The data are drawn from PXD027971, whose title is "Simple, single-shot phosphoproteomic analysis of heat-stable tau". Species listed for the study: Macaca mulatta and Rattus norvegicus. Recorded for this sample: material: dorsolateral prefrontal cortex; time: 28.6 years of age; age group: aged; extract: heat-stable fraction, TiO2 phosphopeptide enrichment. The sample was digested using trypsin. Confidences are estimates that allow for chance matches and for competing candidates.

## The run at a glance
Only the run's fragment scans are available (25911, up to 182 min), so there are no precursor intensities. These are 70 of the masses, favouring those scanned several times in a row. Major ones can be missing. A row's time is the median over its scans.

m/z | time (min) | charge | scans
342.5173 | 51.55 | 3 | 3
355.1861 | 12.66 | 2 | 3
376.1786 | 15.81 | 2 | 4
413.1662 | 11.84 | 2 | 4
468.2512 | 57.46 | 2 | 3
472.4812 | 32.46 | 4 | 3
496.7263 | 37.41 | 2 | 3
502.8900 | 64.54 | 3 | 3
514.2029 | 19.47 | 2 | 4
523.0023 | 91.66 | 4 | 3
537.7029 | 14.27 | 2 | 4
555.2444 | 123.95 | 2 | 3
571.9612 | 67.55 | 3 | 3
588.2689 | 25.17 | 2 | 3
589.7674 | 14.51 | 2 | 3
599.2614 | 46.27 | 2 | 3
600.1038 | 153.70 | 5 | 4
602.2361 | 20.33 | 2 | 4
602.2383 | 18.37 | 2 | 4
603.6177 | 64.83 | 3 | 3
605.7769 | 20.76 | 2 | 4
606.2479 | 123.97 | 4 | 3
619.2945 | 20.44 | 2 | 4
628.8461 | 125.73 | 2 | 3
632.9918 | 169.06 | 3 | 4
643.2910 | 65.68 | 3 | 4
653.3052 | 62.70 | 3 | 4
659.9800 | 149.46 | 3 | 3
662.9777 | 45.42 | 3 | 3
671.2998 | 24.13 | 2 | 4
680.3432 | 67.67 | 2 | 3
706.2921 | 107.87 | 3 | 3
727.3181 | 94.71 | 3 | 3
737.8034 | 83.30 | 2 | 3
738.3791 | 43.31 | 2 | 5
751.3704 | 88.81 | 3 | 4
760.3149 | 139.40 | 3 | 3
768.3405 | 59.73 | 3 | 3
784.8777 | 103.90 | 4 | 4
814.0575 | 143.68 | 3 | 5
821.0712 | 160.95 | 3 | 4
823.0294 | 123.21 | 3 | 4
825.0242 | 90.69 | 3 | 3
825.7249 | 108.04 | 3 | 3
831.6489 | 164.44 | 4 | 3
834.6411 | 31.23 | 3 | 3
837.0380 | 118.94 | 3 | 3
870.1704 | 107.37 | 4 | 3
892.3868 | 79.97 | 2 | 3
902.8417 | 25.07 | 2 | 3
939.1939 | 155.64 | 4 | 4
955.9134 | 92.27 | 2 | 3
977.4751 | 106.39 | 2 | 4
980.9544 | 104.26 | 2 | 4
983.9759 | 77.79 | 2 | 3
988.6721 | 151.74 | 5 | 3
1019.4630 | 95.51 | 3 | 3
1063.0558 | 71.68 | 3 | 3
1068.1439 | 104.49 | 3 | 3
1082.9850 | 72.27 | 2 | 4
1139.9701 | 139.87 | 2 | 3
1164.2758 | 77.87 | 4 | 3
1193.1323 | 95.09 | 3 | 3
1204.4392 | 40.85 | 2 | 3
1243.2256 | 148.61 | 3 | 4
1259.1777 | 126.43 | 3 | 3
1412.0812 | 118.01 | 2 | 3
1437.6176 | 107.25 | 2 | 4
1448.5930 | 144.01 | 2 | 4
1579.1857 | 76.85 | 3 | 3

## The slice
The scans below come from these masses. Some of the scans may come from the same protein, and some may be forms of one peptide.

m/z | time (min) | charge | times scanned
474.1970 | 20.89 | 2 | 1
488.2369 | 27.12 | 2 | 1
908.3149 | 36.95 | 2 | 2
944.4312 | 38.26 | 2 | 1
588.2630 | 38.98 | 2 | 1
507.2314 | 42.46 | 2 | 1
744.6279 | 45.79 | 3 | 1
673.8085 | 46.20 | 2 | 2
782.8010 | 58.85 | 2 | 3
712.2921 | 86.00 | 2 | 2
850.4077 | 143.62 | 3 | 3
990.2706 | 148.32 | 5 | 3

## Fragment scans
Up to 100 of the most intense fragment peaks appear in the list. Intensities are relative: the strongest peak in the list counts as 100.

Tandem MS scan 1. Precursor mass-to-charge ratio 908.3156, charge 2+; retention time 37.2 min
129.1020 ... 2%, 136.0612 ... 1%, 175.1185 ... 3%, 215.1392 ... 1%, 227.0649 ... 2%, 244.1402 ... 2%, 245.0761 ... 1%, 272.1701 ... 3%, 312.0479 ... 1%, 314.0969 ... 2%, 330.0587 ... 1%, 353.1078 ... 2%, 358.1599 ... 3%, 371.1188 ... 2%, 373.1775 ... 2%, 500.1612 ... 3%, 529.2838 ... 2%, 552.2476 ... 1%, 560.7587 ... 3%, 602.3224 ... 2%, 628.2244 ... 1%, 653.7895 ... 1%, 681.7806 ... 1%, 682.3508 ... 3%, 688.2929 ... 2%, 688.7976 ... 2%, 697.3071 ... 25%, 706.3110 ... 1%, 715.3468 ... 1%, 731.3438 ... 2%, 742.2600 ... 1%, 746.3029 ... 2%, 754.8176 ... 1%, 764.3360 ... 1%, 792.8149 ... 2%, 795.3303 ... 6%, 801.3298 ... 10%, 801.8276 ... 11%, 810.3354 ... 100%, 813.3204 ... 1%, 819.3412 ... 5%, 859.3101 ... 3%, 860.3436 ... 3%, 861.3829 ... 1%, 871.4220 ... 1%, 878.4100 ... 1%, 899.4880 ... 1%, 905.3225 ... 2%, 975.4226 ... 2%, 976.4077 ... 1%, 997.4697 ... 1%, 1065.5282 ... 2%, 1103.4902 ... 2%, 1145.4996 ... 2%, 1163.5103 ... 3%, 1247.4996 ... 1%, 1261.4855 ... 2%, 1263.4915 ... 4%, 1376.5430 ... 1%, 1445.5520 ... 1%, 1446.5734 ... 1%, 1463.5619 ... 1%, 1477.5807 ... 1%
Peak annotations: {"175.1185": "y1", "813.3204": "y6", "976.4077": "y7", "746.3029": "y12^2+", "244.1402": "y2-H3PO4", "373.1775": "y3-H3PO4", "529.2838": "y4-H3PO4", "715.3468": "y6-H3PO4", "795.3303": "y6-H2O", "878.4100": "y7-H3PO4", "560.7587": "y9-H3PO4^2+", "653.7895": "y11-H3PO4^2+", "697.3071": "y12-H3PO4^2+", "754.8176": "y13-H3PO4^2+", "227.0649": "b2-H3PO4", "314.0969": "b3-H3PO4", "371.1188": "b4-H3PO4", "500.1612": "b5-H3PO4", "628.2244": "b6-H3PO4", "742.2600": "b7-H3PO4", "905.3225": "b8-H3PO4", "1247.4996": "b11-H3PO4", "1376.5430": "b12-H3PO4", "859.3101": "parent-H3PO4^2+"}
Leading candidate: [Acetyl]-S[Phospho]DSGEQNYGERES[Phospho]R (confident)

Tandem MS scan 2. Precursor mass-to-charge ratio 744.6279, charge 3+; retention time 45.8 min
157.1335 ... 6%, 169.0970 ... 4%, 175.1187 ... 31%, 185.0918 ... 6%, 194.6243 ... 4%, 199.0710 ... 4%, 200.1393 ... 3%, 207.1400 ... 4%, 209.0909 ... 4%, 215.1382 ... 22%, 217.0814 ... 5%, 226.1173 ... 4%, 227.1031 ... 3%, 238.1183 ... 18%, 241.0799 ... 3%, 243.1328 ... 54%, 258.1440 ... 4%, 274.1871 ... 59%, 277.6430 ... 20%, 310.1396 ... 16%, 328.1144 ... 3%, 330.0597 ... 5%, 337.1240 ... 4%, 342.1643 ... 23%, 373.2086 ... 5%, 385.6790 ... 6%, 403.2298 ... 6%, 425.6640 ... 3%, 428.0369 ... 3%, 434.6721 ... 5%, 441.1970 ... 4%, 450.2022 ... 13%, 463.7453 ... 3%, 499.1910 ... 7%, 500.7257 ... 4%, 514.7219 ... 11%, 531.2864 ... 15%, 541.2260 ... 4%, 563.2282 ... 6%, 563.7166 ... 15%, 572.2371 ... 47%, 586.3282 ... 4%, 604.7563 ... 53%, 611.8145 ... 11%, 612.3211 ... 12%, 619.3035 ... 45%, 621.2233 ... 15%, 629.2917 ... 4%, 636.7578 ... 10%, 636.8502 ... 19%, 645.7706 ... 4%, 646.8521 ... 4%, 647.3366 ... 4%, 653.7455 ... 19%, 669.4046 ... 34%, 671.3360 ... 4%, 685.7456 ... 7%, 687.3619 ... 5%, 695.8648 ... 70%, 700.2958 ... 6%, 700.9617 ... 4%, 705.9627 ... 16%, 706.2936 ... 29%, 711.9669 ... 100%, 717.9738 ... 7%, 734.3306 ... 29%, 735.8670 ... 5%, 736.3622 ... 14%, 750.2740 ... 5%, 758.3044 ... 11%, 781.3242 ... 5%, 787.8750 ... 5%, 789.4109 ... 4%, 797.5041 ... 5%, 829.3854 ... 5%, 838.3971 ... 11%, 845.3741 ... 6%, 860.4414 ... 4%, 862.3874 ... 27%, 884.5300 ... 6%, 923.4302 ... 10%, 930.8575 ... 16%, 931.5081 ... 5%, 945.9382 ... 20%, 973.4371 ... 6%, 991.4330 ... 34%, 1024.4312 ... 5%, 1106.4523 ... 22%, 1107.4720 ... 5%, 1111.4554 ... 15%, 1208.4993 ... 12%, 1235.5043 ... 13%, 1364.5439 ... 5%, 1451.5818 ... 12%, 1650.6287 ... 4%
Peak annotations: {"175.1187": "y1", "274.1871": "y2", "403.2298": "y3", "619.3035": "y5", "734.3306": "y6", "862.3874": "y7", "991.4330": "y8", "1106.4523": "y9", "1235.5043": "y10", "1364.5439": "y11", "1451.5818": "y12", "243.1328": "b4^2+", "434.6721": "b7^2+", "499.1910": "b8^2+", "563.7166": "b9^2+", "621.2233": "b10^2+", "685.7456": "b11^2+", "277.6430": "b5-H3PO4^2+", "342.1643": "b6-H3PO4^2+", "385.6790": "b7-H3PO4^2+", "425.6640": "b7-H2O^2+", "450.2022": "b8-H3PO4^2+", "514.7219": "b9-H3PO4^2+", "572.2371": "b10-H3PO4^2+", "636.7578": "b11-H3PO4^2+", "758.3044": "b13-H3PO4^2+", "930.8575": "b16-H3PO4^2+", "711.9669": "parent-H3PO4^3+", "199.0710": "int ES-H2O", "217.0814": "int ES"}
Leading candidate: RRGDS[Phospho]ESEEDEQDSEEVR (confident)

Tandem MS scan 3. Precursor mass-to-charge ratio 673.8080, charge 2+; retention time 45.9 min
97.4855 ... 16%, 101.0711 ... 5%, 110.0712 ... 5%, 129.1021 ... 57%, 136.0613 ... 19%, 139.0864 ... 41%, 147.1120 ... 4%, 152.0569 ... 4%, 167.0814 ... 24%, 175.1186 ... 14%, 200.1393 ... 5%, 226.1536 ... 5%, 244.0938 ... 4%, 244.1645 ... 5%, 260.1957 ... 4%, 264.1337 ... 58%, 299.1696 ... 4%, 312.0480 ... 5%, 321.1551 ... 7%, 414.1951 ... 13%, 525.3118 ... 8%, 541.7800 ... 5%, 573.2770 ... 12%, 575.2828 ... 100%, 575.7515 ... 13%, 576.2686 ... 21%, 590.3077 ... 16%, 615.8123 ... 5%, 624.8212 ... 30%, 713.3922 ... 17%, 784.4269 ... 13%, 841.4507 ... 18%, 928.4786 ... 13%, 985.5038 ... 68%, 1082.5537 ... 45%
Peak annotations: {"175.1186": "y1", "525.3118": "y5", "713.3922": "y7", "784.4269": "y8", "841.4507": "y9", "928.4786": "y10", "985.5038": "y11", "1082.5537": "y12", "541.7800": "y12^2+", "590.3077": "y13^2+", "167.0814": "b2-H3PO4", "264.1337": "b3-H3PO4", "321.1551": "b4-H3PO4", "624.8212": "parent-H3PO4^2+"}
Leading candidate: S[Phospho]PPGSGASTPVGPR (confident)

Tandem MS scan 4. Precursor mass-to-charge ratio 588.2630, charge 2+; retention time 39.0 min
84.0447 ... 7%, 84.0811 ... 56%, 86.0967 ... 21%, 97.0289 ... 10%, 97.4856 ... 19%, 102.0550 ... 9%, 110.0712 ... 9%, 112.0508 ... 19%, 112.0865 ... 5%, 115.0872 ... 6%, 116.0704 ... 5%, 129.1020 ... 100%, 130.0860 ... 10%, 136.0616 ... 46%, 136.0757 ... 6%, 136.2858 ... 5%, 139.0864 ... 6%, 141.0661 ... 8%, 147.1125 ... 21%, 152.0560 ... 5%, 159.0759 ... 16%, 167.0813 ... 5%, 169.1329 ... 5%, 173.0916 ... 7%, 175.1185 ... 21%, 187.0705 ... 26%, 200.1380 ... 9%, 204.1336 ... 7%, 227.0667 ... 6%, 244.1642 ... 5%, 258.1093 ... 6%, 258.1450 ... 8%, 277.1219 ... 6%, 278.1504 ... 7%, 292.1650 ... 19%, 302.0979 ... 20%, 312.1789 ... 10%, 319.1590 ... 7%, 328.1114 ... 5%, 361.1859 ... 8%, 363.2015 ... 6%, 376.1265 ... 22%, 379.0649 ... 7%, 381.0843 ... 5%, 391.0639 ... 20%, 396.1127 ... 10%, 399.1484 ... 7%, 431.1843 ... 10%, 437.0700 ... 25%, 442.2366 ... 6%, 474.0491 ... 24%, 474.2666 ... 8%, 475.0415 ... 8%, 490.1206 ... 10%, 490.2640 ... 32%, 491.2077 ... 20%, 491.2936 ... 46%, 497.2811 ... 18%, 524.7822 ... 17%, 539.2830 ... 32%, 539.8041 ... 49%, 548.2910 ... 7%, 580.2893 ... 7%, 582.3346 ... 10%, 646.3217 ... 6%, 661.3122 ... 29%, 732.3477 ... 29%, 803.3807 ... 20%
Peak annotations: {"147.1125": "y1", "204.1336": "y2", "319.1590": "y3", "491.2077": "y5", "661.3122": "y7", "732.3477": "y8", "803.3807": "y9", "187.0705": "b2", "302.0979": "b3", "129.1020": "y1-H2O", "130.0860": "y1-NH3", "159.0759": "a2", "258.1093": "int DAA", "84.0447": "E-H2O immonium", "84.0811": "K-NH3 immonium", "86.0967": "L/I immonium", "102.0550": "E immonium"}
Leading candidate: GEDAAAGLGDDGK (confident)

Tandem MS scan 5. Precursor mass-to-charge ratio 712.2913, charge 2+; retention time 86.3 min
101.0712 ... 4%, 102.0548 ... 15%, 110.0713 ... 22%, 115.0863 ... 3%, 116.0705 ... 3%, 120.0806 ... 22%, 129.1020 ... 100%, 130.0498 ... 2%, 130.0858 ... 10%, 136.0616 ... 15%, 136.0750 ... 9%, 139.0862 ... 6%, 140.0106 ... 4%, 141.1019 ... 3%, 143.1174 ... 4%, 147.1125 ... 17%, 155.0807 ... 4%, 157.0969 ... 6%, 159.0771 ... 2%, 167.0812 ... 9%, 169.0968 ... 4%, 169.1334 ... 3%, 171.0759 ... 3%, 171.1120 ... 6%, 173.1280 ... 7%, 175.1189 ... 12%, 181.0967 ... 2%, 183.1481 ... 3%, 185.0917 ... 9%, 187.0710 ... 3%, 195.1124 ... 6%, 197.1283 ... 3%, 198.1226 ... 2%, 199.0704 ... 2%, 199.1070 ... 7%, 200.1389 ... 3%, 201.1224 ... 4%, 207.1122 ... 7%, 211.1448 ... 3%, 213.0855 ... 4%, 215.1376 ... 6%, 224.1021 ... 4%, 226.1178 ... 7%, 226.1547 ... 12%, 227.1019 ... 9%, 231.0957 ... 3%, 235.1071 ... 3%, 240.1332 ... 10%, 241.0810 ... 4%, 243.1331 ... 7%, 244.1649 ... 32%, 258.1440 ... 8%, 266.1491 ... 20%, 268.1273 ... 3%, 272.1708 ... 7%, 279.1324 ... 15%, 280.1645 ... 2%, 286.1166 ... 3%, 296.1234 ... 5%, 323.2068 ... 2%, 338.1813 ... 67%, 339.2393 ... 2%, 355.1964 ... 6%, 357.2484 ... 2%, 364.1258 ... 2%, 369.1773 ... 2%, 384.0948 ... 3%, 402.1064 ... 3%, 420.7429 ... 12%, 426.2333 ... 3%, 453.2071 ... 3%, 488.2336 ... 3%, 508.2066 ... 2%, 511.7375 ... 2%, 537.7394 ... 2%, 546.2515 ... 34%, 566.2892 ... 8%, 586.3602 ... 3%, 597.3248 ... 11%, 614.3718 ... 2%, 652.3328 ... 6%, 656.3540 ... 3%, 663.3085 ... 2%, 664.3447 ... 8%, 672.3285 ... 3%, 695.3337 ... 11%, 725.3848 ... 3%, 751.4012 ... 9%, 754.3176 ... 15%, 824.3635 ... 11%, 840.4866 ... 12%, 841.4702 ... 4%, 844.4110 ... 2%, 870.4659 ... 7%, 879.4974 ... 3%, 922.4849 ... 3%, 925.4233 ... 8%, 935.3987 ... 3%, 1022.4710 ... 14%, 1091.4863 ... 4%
Peak annotations: {"175.1189": "y1", "338.1813": "y2", "453.2071": "y3", "566.2892": "y4", "695.3337": "y5", "824.3635": "y6", "925.4233": "y7", "1022.4710": "y8", "511.7375": "y8^2+", "235.1071": "b2", "402.1064": "b3", "1091.4863": "y9-H3PO4", "546.2515": "y9-H3PO4^2+", "384.0948": "b3-H2O", "207.1122": "a2", "663.3085": "parent-H3PO4^2+", "102.0548": "E immonium", "120.0806": "F immonium", "136.0750": "Y immonium"}
Leading candidate: FSS[Phospho]PTEELDYR (confident)

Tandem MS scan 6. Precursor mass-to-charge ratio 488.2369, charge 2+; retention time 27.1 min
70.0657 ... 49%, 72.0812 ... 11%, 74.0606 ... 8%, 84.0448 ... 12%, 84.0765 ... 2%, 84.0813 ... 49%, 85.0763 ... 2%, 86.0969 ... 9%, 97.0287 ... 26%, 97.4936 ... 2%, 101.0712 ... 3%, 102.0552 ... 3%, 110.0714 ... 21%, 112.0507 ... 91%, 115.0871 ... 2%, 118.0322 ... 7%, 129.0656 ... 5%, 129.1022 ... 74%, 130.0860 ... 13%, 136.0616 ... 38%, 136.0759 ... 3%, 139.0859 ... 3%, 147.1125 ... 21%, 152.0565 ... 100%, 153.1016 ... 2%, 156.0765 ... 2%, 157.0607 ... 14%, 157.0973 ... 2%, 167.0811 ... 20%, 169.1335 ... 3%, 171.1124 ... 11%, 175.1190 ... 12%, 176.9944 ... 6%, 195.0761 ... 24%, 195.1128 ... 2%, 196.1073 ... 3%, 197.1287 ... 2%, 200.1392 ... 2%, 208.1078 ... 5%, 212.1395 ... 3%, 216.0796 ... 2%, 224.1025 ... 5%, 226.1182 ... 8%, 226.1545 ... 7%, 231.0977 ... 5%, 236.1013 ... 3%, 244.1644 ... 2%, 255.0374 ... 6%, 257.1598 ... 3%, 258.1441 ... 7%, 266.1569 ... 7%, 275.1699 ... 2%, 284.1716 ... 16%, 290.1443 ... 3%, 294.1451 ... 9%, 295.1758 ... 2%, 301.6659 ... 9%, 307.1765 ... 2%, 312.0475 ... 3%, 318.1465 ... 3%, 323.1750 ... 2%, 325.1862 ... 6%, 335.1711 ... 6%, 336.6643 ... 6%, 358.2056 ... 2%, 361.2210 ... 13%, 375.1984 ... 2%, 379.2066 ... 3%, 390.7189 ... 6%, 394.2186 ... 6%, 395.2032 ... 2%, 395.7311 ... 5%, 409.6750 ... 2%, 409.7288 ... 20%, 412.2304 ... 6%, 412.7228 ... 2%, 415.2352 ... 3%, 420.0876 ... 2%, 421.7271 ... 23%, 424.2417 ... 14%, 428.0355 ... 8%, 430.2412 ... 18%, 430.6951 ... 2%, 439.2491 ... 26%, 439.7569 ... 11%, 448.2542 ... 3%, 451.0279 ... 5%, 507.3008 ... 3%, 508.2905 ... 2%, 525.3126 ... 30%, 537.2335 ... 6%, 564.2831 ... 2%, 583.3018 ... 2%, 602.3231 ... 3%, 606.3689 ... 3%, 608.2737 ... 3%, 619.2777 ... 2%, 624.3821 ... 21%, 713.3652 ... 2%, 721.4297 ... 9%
Peak annotations: {"147.1125": "y1", "284.1716": "y2", "412.2304": "y3", "525.3126": "y4", "624.3821": "y5", "721.4297": "y6", "361.2210": "y6^2+", "255.0374": "b2", "129.1022": "y1-H2O", "130.0860": "y1-NH3", "394.2186": "y3-H2O", "395.2032": "y3-NH3", "507.3008": "y4-H2O", "508.2905": "y4-NH3", "395.7311": "y7-H3PO4^2+", "157.0607": "b2-H3PO4", "439.2491": "parent-H3PO4^2+", "379.2066": "int LQH", "70.0657": "P immonium", "72.0812": "V immonium", "84.0448": "Q-NH3 immonium", "84.0813": "K-NH3 immonium", "86.0969": "L/I immonium", "101.0712": "Q immonium", "110.0714": "H immonium"}
Leading candidate: SS[Phospho]PVLQHK (fairly confident)

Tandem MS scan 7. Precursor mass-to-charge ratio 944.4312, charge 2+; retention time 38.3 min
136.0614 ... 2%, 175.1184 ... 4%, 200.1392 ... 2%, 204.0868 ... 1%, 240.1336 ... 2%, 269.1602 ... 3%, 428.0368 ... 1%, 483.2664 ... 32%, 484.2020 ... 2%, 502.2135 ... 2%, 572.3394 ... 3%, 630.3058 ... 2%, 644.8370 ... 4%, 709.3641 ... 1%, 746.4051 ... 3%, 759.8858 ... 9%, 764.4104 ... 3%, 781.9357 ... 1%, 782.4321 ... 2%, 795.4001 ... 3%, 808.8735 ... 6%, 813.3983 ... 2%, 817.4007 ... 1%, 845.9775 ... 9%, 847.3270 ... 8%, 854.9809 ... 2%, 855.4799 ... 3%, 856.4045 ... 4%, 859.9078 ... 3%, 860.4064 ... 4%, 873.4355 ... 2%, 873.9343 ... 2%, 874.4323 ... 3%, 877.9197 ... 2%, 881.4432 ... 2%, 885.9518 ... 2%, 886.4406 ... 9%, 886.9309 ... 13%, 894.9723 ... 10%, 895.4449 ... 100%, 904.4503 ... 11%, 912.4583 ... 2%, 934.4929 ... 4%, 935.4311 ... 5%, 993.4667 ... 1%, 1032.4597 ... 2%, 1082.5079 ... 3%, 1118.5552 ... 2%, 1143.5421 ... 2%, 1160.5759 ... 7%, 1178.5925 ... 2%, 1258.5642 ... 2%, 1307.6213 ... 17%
Peak annotations: {"175.1184": "y1", "483.2664": "y4", "1032.4597": "y8", "1258.5642": "y10", "808.8735": "y13^2+", "502.2135": "b5", "630.3058": "b6", "856.4045": "b8", "1082.5079": "b10", "934.4929": "y8-H3PO4", "1160.5759": "y10-H3PO4", "644.8370": "y11-H3PO4^2+", "759.8858": "y13-H3PO4^2+", "817.4007": "y14-H3PO4^2+", "484.2020": "b5-H2O", "1307.6213": "b12-H3PO4", "895.4449": "parent-H3PO4^2+", "935.4311": "parent-H2O^2+"}
Leading candidate: VGDTEKPEPERS[Phospho]PPNR (confident)

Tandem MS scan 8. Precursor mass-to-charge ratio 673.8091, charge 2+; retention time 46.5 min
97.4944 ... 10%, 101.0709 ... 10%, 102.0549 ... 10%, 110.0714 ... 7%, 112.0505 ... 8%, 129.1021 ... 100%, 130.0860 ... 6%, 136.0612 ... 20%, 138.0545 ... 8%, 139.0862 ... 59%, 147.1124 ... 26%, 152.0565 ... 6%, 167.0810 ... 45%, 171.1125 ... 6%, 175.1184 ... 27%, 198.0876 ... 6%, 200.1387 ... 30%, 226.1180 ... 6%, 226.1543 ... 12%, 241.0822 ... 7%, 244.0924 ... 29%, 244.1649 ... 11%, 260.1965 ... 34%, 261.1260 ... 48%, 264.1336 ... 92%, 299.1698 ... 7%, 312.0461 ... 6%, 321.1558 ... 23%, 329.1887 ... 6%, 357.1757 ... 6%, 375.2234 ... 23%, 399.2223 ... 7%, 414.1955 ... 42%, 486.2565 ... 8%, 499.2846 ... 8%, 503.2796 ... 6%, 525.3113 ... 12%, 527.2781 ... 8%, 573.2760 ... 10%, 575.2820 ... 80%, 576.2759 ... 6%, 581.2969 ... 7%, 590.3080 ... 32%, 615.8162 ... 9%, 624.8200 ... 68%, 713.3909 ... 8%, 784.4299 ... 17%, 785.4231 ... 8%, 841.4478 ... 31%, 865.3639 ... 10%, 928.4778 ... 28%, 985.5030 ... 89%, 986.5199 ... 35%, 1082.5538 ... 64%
The same precursor as scan 3. The peaks in common include scan 3's y5, y7, y8, y9, y10, y11, y12 and y13^2+.
Peak annotations: {"175.1184": "y1", "329.1887": "y3", "525.3113": "y5", "713.3909": "y7", "784.4299": "y8", "841.4478": "y9", "928.4778": "y10", "985.5030": "y11", "1082.5538": "y12", "590.3080": "y13^2+", "581.2969": "y13-H2O^2+", "167.0810": "b2-H3PO4", "264.1336": "b3-H3PO4", "321.1558": "b4-H3PO4", "624.8200": "parent-H3PO4^2+", "357.1757": "int ASTP"}
Leading candidate: S[Phospho]PPGSGASTPVGPR (confident)

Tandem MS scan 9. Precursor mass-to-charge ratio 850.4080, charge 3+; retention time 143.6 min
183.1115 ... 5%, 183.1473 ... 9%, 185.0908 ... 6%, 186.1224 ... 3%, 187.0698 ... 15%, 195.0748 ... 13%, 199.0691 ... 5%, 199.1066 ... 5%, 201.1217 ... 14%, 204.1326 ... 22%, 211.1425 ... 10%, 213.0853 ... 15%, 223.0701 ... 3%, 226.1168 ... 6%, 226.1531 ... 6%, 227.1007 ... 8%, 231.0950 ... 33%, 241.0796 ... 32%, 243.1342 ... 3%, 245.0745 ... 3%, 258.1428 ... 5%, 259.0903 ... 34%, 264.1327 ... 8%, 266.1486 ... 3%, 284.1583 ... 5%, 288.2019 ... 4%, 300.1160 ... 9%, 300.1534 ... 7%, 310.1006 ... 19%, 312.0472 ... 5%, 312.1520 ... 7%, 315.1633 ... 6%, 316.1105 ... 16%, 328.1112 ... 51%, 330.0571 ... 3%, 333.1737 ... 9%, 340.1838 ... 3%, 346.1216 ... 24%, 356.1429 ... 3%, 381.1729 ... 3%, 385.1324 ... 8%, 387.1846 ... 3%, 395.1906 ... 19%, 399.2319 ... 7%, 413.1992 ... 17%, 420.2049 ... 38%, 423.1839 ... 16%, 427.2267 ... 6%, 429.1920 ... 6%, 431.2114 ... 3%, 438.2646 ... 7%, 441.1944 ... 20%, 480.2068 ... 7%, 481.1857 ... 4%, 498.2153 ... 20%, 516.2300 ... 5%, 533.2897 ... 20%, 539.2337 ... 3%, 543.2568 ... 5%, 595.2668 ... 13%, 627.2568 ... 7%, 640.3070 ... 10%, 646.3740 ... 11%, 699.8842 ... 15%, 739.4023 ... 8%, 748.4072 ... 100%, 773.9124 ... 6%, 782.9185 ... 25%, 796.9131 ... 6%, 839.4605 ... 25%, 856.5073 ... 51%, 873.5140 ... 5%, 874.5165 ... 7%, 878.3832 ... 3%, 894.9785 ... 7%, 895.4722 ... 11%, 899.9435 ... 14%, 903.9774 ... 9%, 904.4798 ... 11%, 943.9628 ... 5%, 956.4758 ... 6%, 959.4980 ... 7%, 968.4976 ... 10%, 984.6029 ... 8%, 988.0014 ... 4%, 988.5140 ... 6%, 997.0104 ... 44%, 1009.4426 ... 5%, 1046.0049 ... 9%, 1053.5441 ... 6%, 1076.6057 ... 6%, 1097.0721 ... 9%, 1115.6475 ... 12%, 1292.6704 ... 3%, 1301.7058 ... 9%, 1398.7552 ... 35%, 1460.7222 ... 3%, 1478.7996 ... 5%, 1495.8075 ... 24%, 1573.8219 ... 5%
Peak annotations: {"204.1326": "y2", "333.1737": "y3", "420.2049": "y4", "533.2897": "y5", "646.3740": "y6", "856.5073": "y8", "984.6029": "y9", "1115.6475": "y10", "1301.7058": "y12", "1398.7552": "y13", "699.8842": "y13^2+", "1495.8075": "y14", "748.4072": "y14^2+", "1046.0049": "y19^2+", "259.0903": "b2", "346.1216": "b3", "516.2300": "b5", "186.1224": "y2-H2O", "315.1633": "y3-H2O", "258.1428": "y5-H2O^2+", "739.4023": "y14-H2O^2+", "782.9185": "y15-H3PO4^2+", "839.4605": "y16-H3PO4^2+", "903.9774": "y17-H3PO4^2+", "943.9628": "y17-H2O^2+", "968.4976": "y18-H3PO4^2+", "997.0104": "y19-H3PO4^2+", "1053.5441": "y20-H3PO4^2+", "1097.0721": "y21-H3PO4^2+", "241.0796": "b2-H2O", "328.1112": "b3-H2O", "441.1944": "b4-H2O", "498.2153": "b5-H2O", "627.2568": "b6-H2O", "231.0950": "a2", "183.1115": "int SL-H2O", "183.1473": "int PL-CO", "187.0698": "int GE", "201.1217": "int SL", "211.1425": "int PL", "226.1531": "int KP", "243.1342": "int EL", "300.1534": "int LGE", "316.1105": "int GEE", "381.1729": "int PPGE", "387.1846": "int ESLG", "429.1920": "int LGEE", "543.2568": "int PGEMK", "640.3070": "int PPGEMK", "904.4798": "y17-H3PO4^2+ 13C"}
Leading candidate: EESLGEELS[Phospho]PPGEMKPLLLSEGK (confident)

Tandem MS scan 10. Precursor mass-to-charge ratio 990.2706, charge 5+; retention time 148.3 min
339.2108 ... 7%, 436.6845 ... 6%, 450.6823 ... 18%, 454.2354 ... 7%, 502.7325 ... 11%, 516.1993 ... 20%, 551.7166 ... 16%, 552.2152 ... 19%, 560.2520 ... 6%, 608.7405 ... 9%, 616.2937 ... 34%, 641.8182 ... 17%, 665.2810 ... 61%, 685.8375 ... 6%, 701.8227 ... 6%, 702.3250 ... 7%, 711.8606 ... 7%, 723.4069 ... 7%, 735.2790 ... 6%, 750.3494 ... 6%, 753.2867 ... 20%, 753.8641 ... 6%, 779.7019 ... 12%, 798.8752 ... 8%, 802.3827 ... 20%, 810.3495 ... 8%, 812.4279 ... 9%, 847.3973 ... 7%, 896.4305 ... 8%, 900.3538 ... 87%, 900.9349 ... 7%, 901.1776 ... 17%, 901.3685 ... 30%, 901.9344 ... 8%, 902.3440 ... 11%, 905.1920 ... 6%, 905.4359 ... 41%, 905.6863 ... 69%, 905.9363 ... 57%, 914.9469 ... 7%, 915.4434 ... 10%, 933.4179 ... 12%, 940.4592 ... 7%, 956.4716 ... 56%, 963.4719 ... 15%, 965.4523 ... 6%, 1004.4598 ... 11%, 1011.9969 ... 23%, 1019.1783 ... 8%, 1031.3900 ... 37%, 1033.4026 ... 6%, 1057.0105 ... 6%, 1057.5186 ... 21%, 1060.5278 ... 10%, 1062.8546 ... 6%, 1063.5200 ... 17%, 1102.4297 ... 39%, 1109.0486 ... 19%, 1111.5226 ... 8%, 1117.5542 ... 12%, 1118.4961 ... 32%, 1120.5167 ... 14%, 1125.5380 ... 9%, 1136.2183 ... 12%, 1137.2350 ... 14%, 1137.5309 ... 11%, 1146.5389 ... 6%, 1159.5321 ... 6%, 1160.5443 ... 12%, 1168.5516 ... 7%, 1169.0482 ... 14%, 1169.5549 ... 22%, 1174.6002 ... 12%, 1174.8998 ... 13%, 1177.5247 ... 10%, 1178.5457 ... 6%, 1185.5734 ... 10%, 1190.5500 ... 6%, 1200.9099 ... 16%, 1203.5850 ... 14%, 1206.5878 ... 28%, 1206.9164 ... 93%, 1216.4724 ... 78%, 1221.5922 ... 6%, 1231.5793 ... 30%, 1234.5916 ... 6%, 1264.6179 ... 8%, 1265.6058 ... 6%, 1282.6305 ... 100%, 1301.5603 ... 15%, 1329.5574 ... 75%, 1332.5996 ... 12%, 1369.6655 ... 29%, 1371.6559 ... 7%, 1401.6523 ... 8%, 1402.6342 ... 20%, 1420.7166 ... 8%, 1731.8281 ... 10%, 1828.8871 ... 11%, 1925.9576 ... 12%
Peak annotations: nothing assigned
Leading candidate: none found

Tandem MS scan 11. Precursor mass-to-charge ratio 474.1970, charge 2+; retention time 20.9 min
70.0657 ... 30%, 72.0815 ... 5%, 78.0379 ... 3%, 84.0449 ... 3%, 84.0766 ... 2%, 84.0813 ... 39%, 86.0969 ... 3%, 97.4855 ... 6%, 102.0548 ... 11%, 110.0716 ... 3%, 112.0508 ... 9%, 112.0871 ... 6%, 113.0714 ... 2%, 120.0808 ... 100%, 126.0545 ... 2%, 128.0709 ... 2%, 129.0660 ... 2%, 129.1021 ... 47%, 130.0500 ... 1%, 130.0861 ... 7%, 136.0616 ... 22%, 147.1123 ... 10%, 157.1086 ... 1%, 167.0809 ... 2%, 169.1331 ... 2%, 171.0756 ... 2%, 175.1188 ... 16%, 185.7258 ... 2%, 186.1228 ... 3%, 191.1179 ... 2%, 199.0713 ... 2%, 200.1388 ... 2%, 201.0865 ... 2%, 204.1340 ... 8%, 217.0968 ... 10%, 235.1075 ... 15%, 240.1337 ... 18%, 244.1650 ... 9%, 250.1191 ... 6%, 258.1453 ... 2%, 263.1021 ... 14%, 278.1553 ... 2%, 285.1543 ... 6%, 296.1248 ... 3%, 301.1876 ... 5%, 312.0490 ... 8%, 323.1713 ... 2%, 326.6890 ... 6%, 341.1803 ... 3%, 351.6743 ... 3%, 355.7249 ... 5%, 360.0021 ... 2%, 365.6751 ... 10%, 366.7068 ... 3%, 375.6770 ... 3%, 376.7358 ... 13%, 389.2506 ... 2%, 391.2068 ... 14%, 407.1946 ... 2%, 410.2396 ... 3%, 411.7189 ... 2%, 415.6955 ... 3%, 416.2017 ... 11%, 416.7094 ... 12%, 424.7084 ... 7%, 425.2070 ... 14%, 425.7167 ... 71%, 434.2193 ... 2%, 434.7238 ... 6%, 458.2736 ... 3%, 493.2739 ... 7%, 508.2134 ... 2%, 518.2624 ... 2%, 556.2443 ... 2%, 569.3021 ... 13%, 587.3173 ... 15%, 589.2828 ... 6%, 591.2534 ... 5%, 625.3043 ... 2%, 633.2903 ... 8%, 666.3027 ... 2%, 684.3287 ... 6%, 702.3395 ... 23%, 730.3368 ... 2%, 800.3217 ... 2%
Peak annotations: {"147.1123": "y1", "204.1340": "y2", "389.2506": "y4", "556.2443": "y5", "800.3217": "y7", "263.1021": "b2", "129.1021": "y1-H2O", "130.0861": "y1-NH3", "186.1228": "y2-H2O", "458.2736": "y5-H3PO4", "587.3173": "y6-H3PO4", "702.3395": "y7-H3PO4", "351.6743": "y7-H3PO4^2+", "235.1075": "a2", "425.2070": "parent-H3PO4^2+", "84.0449": "E-H2O immonium", "84.0813": "K-NH3 immonium", "102.0548": "E immonium", "120.0808": "F immonium"}
Leading candidate: FDES[Phospho]GKGK (confident)

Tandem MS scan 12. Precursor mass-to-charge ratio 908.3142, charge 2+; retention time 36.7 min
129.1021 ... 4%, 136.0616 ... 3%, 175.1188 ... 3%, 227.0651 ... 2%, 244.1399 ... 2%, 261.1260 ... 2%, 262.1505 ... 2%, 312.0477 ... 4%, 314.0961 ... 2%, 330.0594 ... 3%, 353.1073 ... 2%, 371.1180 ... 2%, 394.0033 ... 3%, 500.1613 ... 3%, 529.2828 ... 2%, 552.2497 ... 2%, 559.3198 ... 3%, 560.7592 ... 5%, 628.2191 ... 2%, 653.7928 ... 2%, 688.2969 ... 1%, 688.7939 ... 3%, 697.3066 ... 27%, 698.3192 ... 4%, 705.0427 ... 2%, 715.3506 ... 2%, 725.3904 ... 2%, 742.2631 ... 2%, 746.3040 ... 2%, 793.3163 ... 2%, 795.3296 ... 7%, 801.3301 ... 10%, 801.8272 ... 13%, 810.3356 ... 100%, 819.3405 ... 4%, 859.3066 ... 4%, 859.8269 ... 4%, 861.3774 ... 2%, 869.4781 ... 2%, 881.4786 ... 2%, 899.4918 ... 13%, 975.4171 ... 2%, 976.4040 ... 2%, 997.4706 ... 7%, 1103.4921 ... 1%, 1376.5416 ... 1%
Same precursor as scan 1. Shared peaks include scan 1's y1, y7 and y12^2+.
Peak annotations: {"175.1188": "y1", "976.4040": "y7", "746.3040": "y12^2+", "244.1399": "y2-H3PO4", "529.2828": "y4-H3PO4", "715.3506": "y6-H3PO4", "795.3296": "y6-H2O", "560.7592": "y9-H3PO4^2+", "653.7928": "y11-H3PO4^2+", "697.3066": "y12-H3PO4^2+", "227.0651": "b2-H3PO4", "314.0961": "b3-H3PO4", "371.1180": "b4-H3PO4", "500.1613": "b5-H3PO4", "628.2191": "b6-H3PO4", "742.2631": "b7-H3PO4", "1376.5416": "b12-H3PO4"}
Leading candidate: [Acetyl]-S[Phospho]DSGEQNYGERES[Phospho]R (confident)

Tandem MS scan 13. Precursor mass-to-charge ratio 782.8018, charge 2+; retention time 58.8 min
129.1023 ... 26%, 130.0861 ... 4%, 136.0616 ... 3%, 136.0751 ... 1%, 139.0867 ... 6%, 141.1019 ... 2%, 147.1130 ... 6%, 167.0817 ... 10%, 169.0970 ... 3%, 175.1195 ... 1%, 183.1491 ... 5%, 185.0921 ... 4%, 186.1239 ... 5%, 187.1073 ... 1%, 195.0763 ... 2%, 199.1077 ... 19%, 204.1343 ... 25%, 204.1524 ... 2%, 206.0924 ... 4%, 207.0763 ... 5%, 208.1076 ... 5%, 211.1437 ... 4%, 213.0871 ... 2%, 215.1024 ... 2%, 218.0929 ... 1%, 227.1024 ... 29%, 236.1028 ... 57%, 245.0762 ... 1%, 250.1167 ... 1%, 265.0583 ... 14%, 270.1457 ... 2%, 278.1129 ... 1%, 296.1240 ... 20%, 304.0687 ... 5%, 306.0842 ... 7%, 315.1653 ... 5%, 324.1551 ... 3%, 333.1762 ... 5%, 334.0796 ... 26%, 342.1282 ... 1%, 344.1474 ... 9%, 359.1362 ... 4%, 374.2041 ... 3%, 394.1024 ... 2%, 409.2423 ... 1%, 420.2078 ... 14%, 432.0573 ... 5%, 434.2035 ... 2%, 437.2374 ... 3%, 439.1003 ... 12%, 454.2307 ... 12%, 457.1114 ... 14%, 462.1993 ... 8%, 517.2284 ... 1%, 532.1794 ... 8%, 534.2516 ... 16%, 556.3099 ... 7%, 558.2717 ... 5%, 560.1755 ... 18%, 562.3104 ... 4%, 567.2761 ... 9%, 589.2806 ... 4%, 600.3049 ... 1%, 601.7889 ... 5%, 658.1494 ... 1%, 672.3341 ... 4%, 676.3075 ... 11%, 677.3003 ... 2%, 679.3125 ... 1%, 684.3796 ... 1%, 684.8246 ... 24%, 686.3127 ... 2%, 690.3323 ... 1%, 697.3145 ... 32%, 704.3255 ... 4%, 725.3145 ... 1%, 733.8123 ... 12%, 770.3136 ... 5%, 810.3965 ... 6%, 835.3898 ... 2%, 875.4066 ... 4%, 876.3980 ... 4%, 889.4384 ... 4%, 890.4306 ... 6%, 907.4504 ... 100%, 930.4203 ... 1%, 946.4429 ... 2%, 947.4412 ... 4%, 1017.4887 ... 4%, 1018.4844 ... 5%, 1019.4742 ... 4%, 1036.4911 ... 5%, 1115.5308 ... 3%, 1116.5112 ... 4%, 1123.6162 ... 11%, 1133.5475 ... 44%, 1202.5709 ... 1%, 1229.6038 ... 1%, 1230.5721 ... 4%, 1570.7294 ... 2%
Peak annotations: {"147.1130": "y1", "204.1343": "y2", "333.1762": "y3", "420.2078": "y4", "534.2516": "y5", "697.3145": "y6", "810.3965": "y7", "907.4504": "y8", "454.2307": "y8^2+", "1036.4911": "y9", "1133.5475": "y10", "567.2761": "y10^2+", "265.0583": "b2", "432.0573": "b3", "658.1494": "b5", "129.1023": "y1-H2O", "130.0861": "y1-NH3", "186.1239": "y2-H2O", "187.1073": "y2-NH3", "315.1653": "y3-H2O", "517.2284": "y5-NH3", "889.4384": "y8-H2O", "890.4306": "y8-NH3", "1018.4844": "y9-H2O", "1019.4742": "y9-NH3", "1115.5308": "y10-H2O", "1116.5112": "y10-NH3", "558.2717": "y10-H2O^2+", "1202.5709": "y11-H3PO4", "601.7889": "y11-H3PO4^2+", "167.0817": "b2-H3PO4", "334.0796": "b3-H3PO4", "560.1755": "b5-H3PO4", "770.3136": "b7-H3PO4", "733.8123": "parent-H3PO4^2+", "183.1491": "int PI-CO", "199.1077": "int PE-CO", "211.1437": "int PI", "227.1024": "int PE", "250.1167": "int YN-CO", "278.1129": "int YN", "324.1551": "int PEP", "374.2041": "int PIY", "394.1024": "int S[Phospho]PE", "437.2374": "int PEPI", "600.3049": "int PEPIY", "704.3255": "int PIYNSE", "136.0751": "Y immonium"}
Leading candidate: S[Phospho]PS[Phospho]PEPIYNSEGK (confident)

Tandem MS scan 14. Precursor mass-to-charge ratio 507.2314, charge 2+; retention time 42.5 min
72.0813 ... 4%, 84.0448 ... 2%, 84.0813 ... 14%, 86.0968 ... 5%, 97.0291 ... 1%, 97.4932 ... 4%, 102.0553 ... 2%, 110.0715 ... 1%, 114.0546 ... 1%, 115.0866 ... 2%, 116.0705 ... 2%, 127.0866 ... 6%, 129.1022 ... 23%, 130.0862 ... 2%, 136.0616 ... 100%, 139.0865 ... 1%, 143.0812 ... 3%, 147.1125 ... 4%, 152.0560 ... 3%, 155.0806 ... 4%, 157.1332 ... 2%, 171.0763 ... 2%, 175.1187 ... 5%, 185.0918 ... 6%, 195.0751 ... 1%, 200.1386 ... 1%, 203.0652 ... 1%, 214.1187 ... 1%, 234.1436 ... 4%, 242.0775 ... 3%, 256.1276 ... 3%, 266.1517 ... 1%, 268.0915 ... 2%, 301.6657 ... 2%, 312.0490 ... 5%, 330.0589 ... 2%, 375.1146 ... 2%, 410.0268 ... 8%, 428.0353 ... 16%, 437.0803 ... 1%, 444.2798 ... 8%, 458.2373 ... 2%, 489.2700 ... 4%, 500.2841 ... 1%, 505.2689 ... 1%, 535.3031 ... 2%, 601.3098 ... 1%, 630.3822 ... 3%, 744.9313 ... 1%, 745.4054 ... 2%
Peak annotations: {"147.1125": "y1", "234.1436": "y2", "444.2798": "y4", "630.3822": "y6", "745.4054": "y7", "129.1022": "y1-H2O", "130.0862": "y1-NH3", "171.0763": "b2-H3PO4", "458.2373": "parent-H3PO4^2+", "72.0813": "V immonium", "84.0813": "K-NH3 immonium", "86.0968": "L/I immonium"}
Leading candidate: S[Phospho]TDSVPISK (leaning) or ST[Phospho]DSVPISK (doubtful)

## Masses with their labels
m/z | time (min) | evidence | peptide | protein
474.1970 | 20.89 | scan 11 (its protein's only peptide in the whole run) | FDES[Phospho]GKGK | TPPP3 (rests on one peptide)
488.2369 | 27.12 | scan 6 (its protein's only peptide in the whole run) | SS[Phospho]PVLQHK | CCDC88A (rests on one peptide)
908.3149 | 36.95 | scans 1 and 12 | [Acetyl]-S[Phospho]DSGEQNYGERES[Phospho]R | Tra2b
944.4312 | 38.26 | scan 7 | VGDTEKPEPERS[Phospho]PPNR | TOR1A
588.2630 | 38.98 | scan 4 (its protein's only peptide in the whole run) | GEDAAAGLGDDGK | NAP1L2 (rests on one peptide)
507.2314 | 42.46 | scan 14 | S[Phospho]TDSVPISK (site uncertain) | Transforming acidic coiled-coil-containing protein C-terminal domain-containing protein (G7N1A4)
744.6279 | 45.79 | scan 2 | RRGDS[Phospho]ESEEDEQDSEEVR | TOR1A
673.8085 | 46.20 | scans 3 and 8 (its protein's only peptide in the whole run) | S[Phospho]PPGSGASTPVGPR | SSH3 (rests on one peptide)
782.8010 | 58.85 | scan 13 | S[Phospho]PS[Phospho]PEPIYNSEGK | SF1
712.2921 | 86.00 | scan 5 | FSS[Phospho]PTEELDYR | Transforming acidic coiled-coil-containing protein C-terminal domain-containing protein (G7N1A4)
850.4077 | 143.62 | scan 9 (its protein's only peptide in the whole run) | EESLGEELS[Phospho]PPGEMKPLLLSEGK | Bcl-2-like protein 13 (A0A8J8XX42) (rests on one peptide)
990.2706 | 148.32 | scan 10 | unknown | -

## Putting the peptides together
- Scans 2 and 7: 2 peptides of Chromosome 15 C9orf78 homolog (TOR1A, A0A5F8AA46). These scans cover residues 204-221 and 443-458 of its 482 residues.
- Scans 5 and 14: 2 peptides of Transforming acidic coiled-coil-containing protein C-terminal domain-containing protein (EGK_20131, G7N1A4). These scans cover residues 2054-2062 and 2492-2502 of its 2930 residues.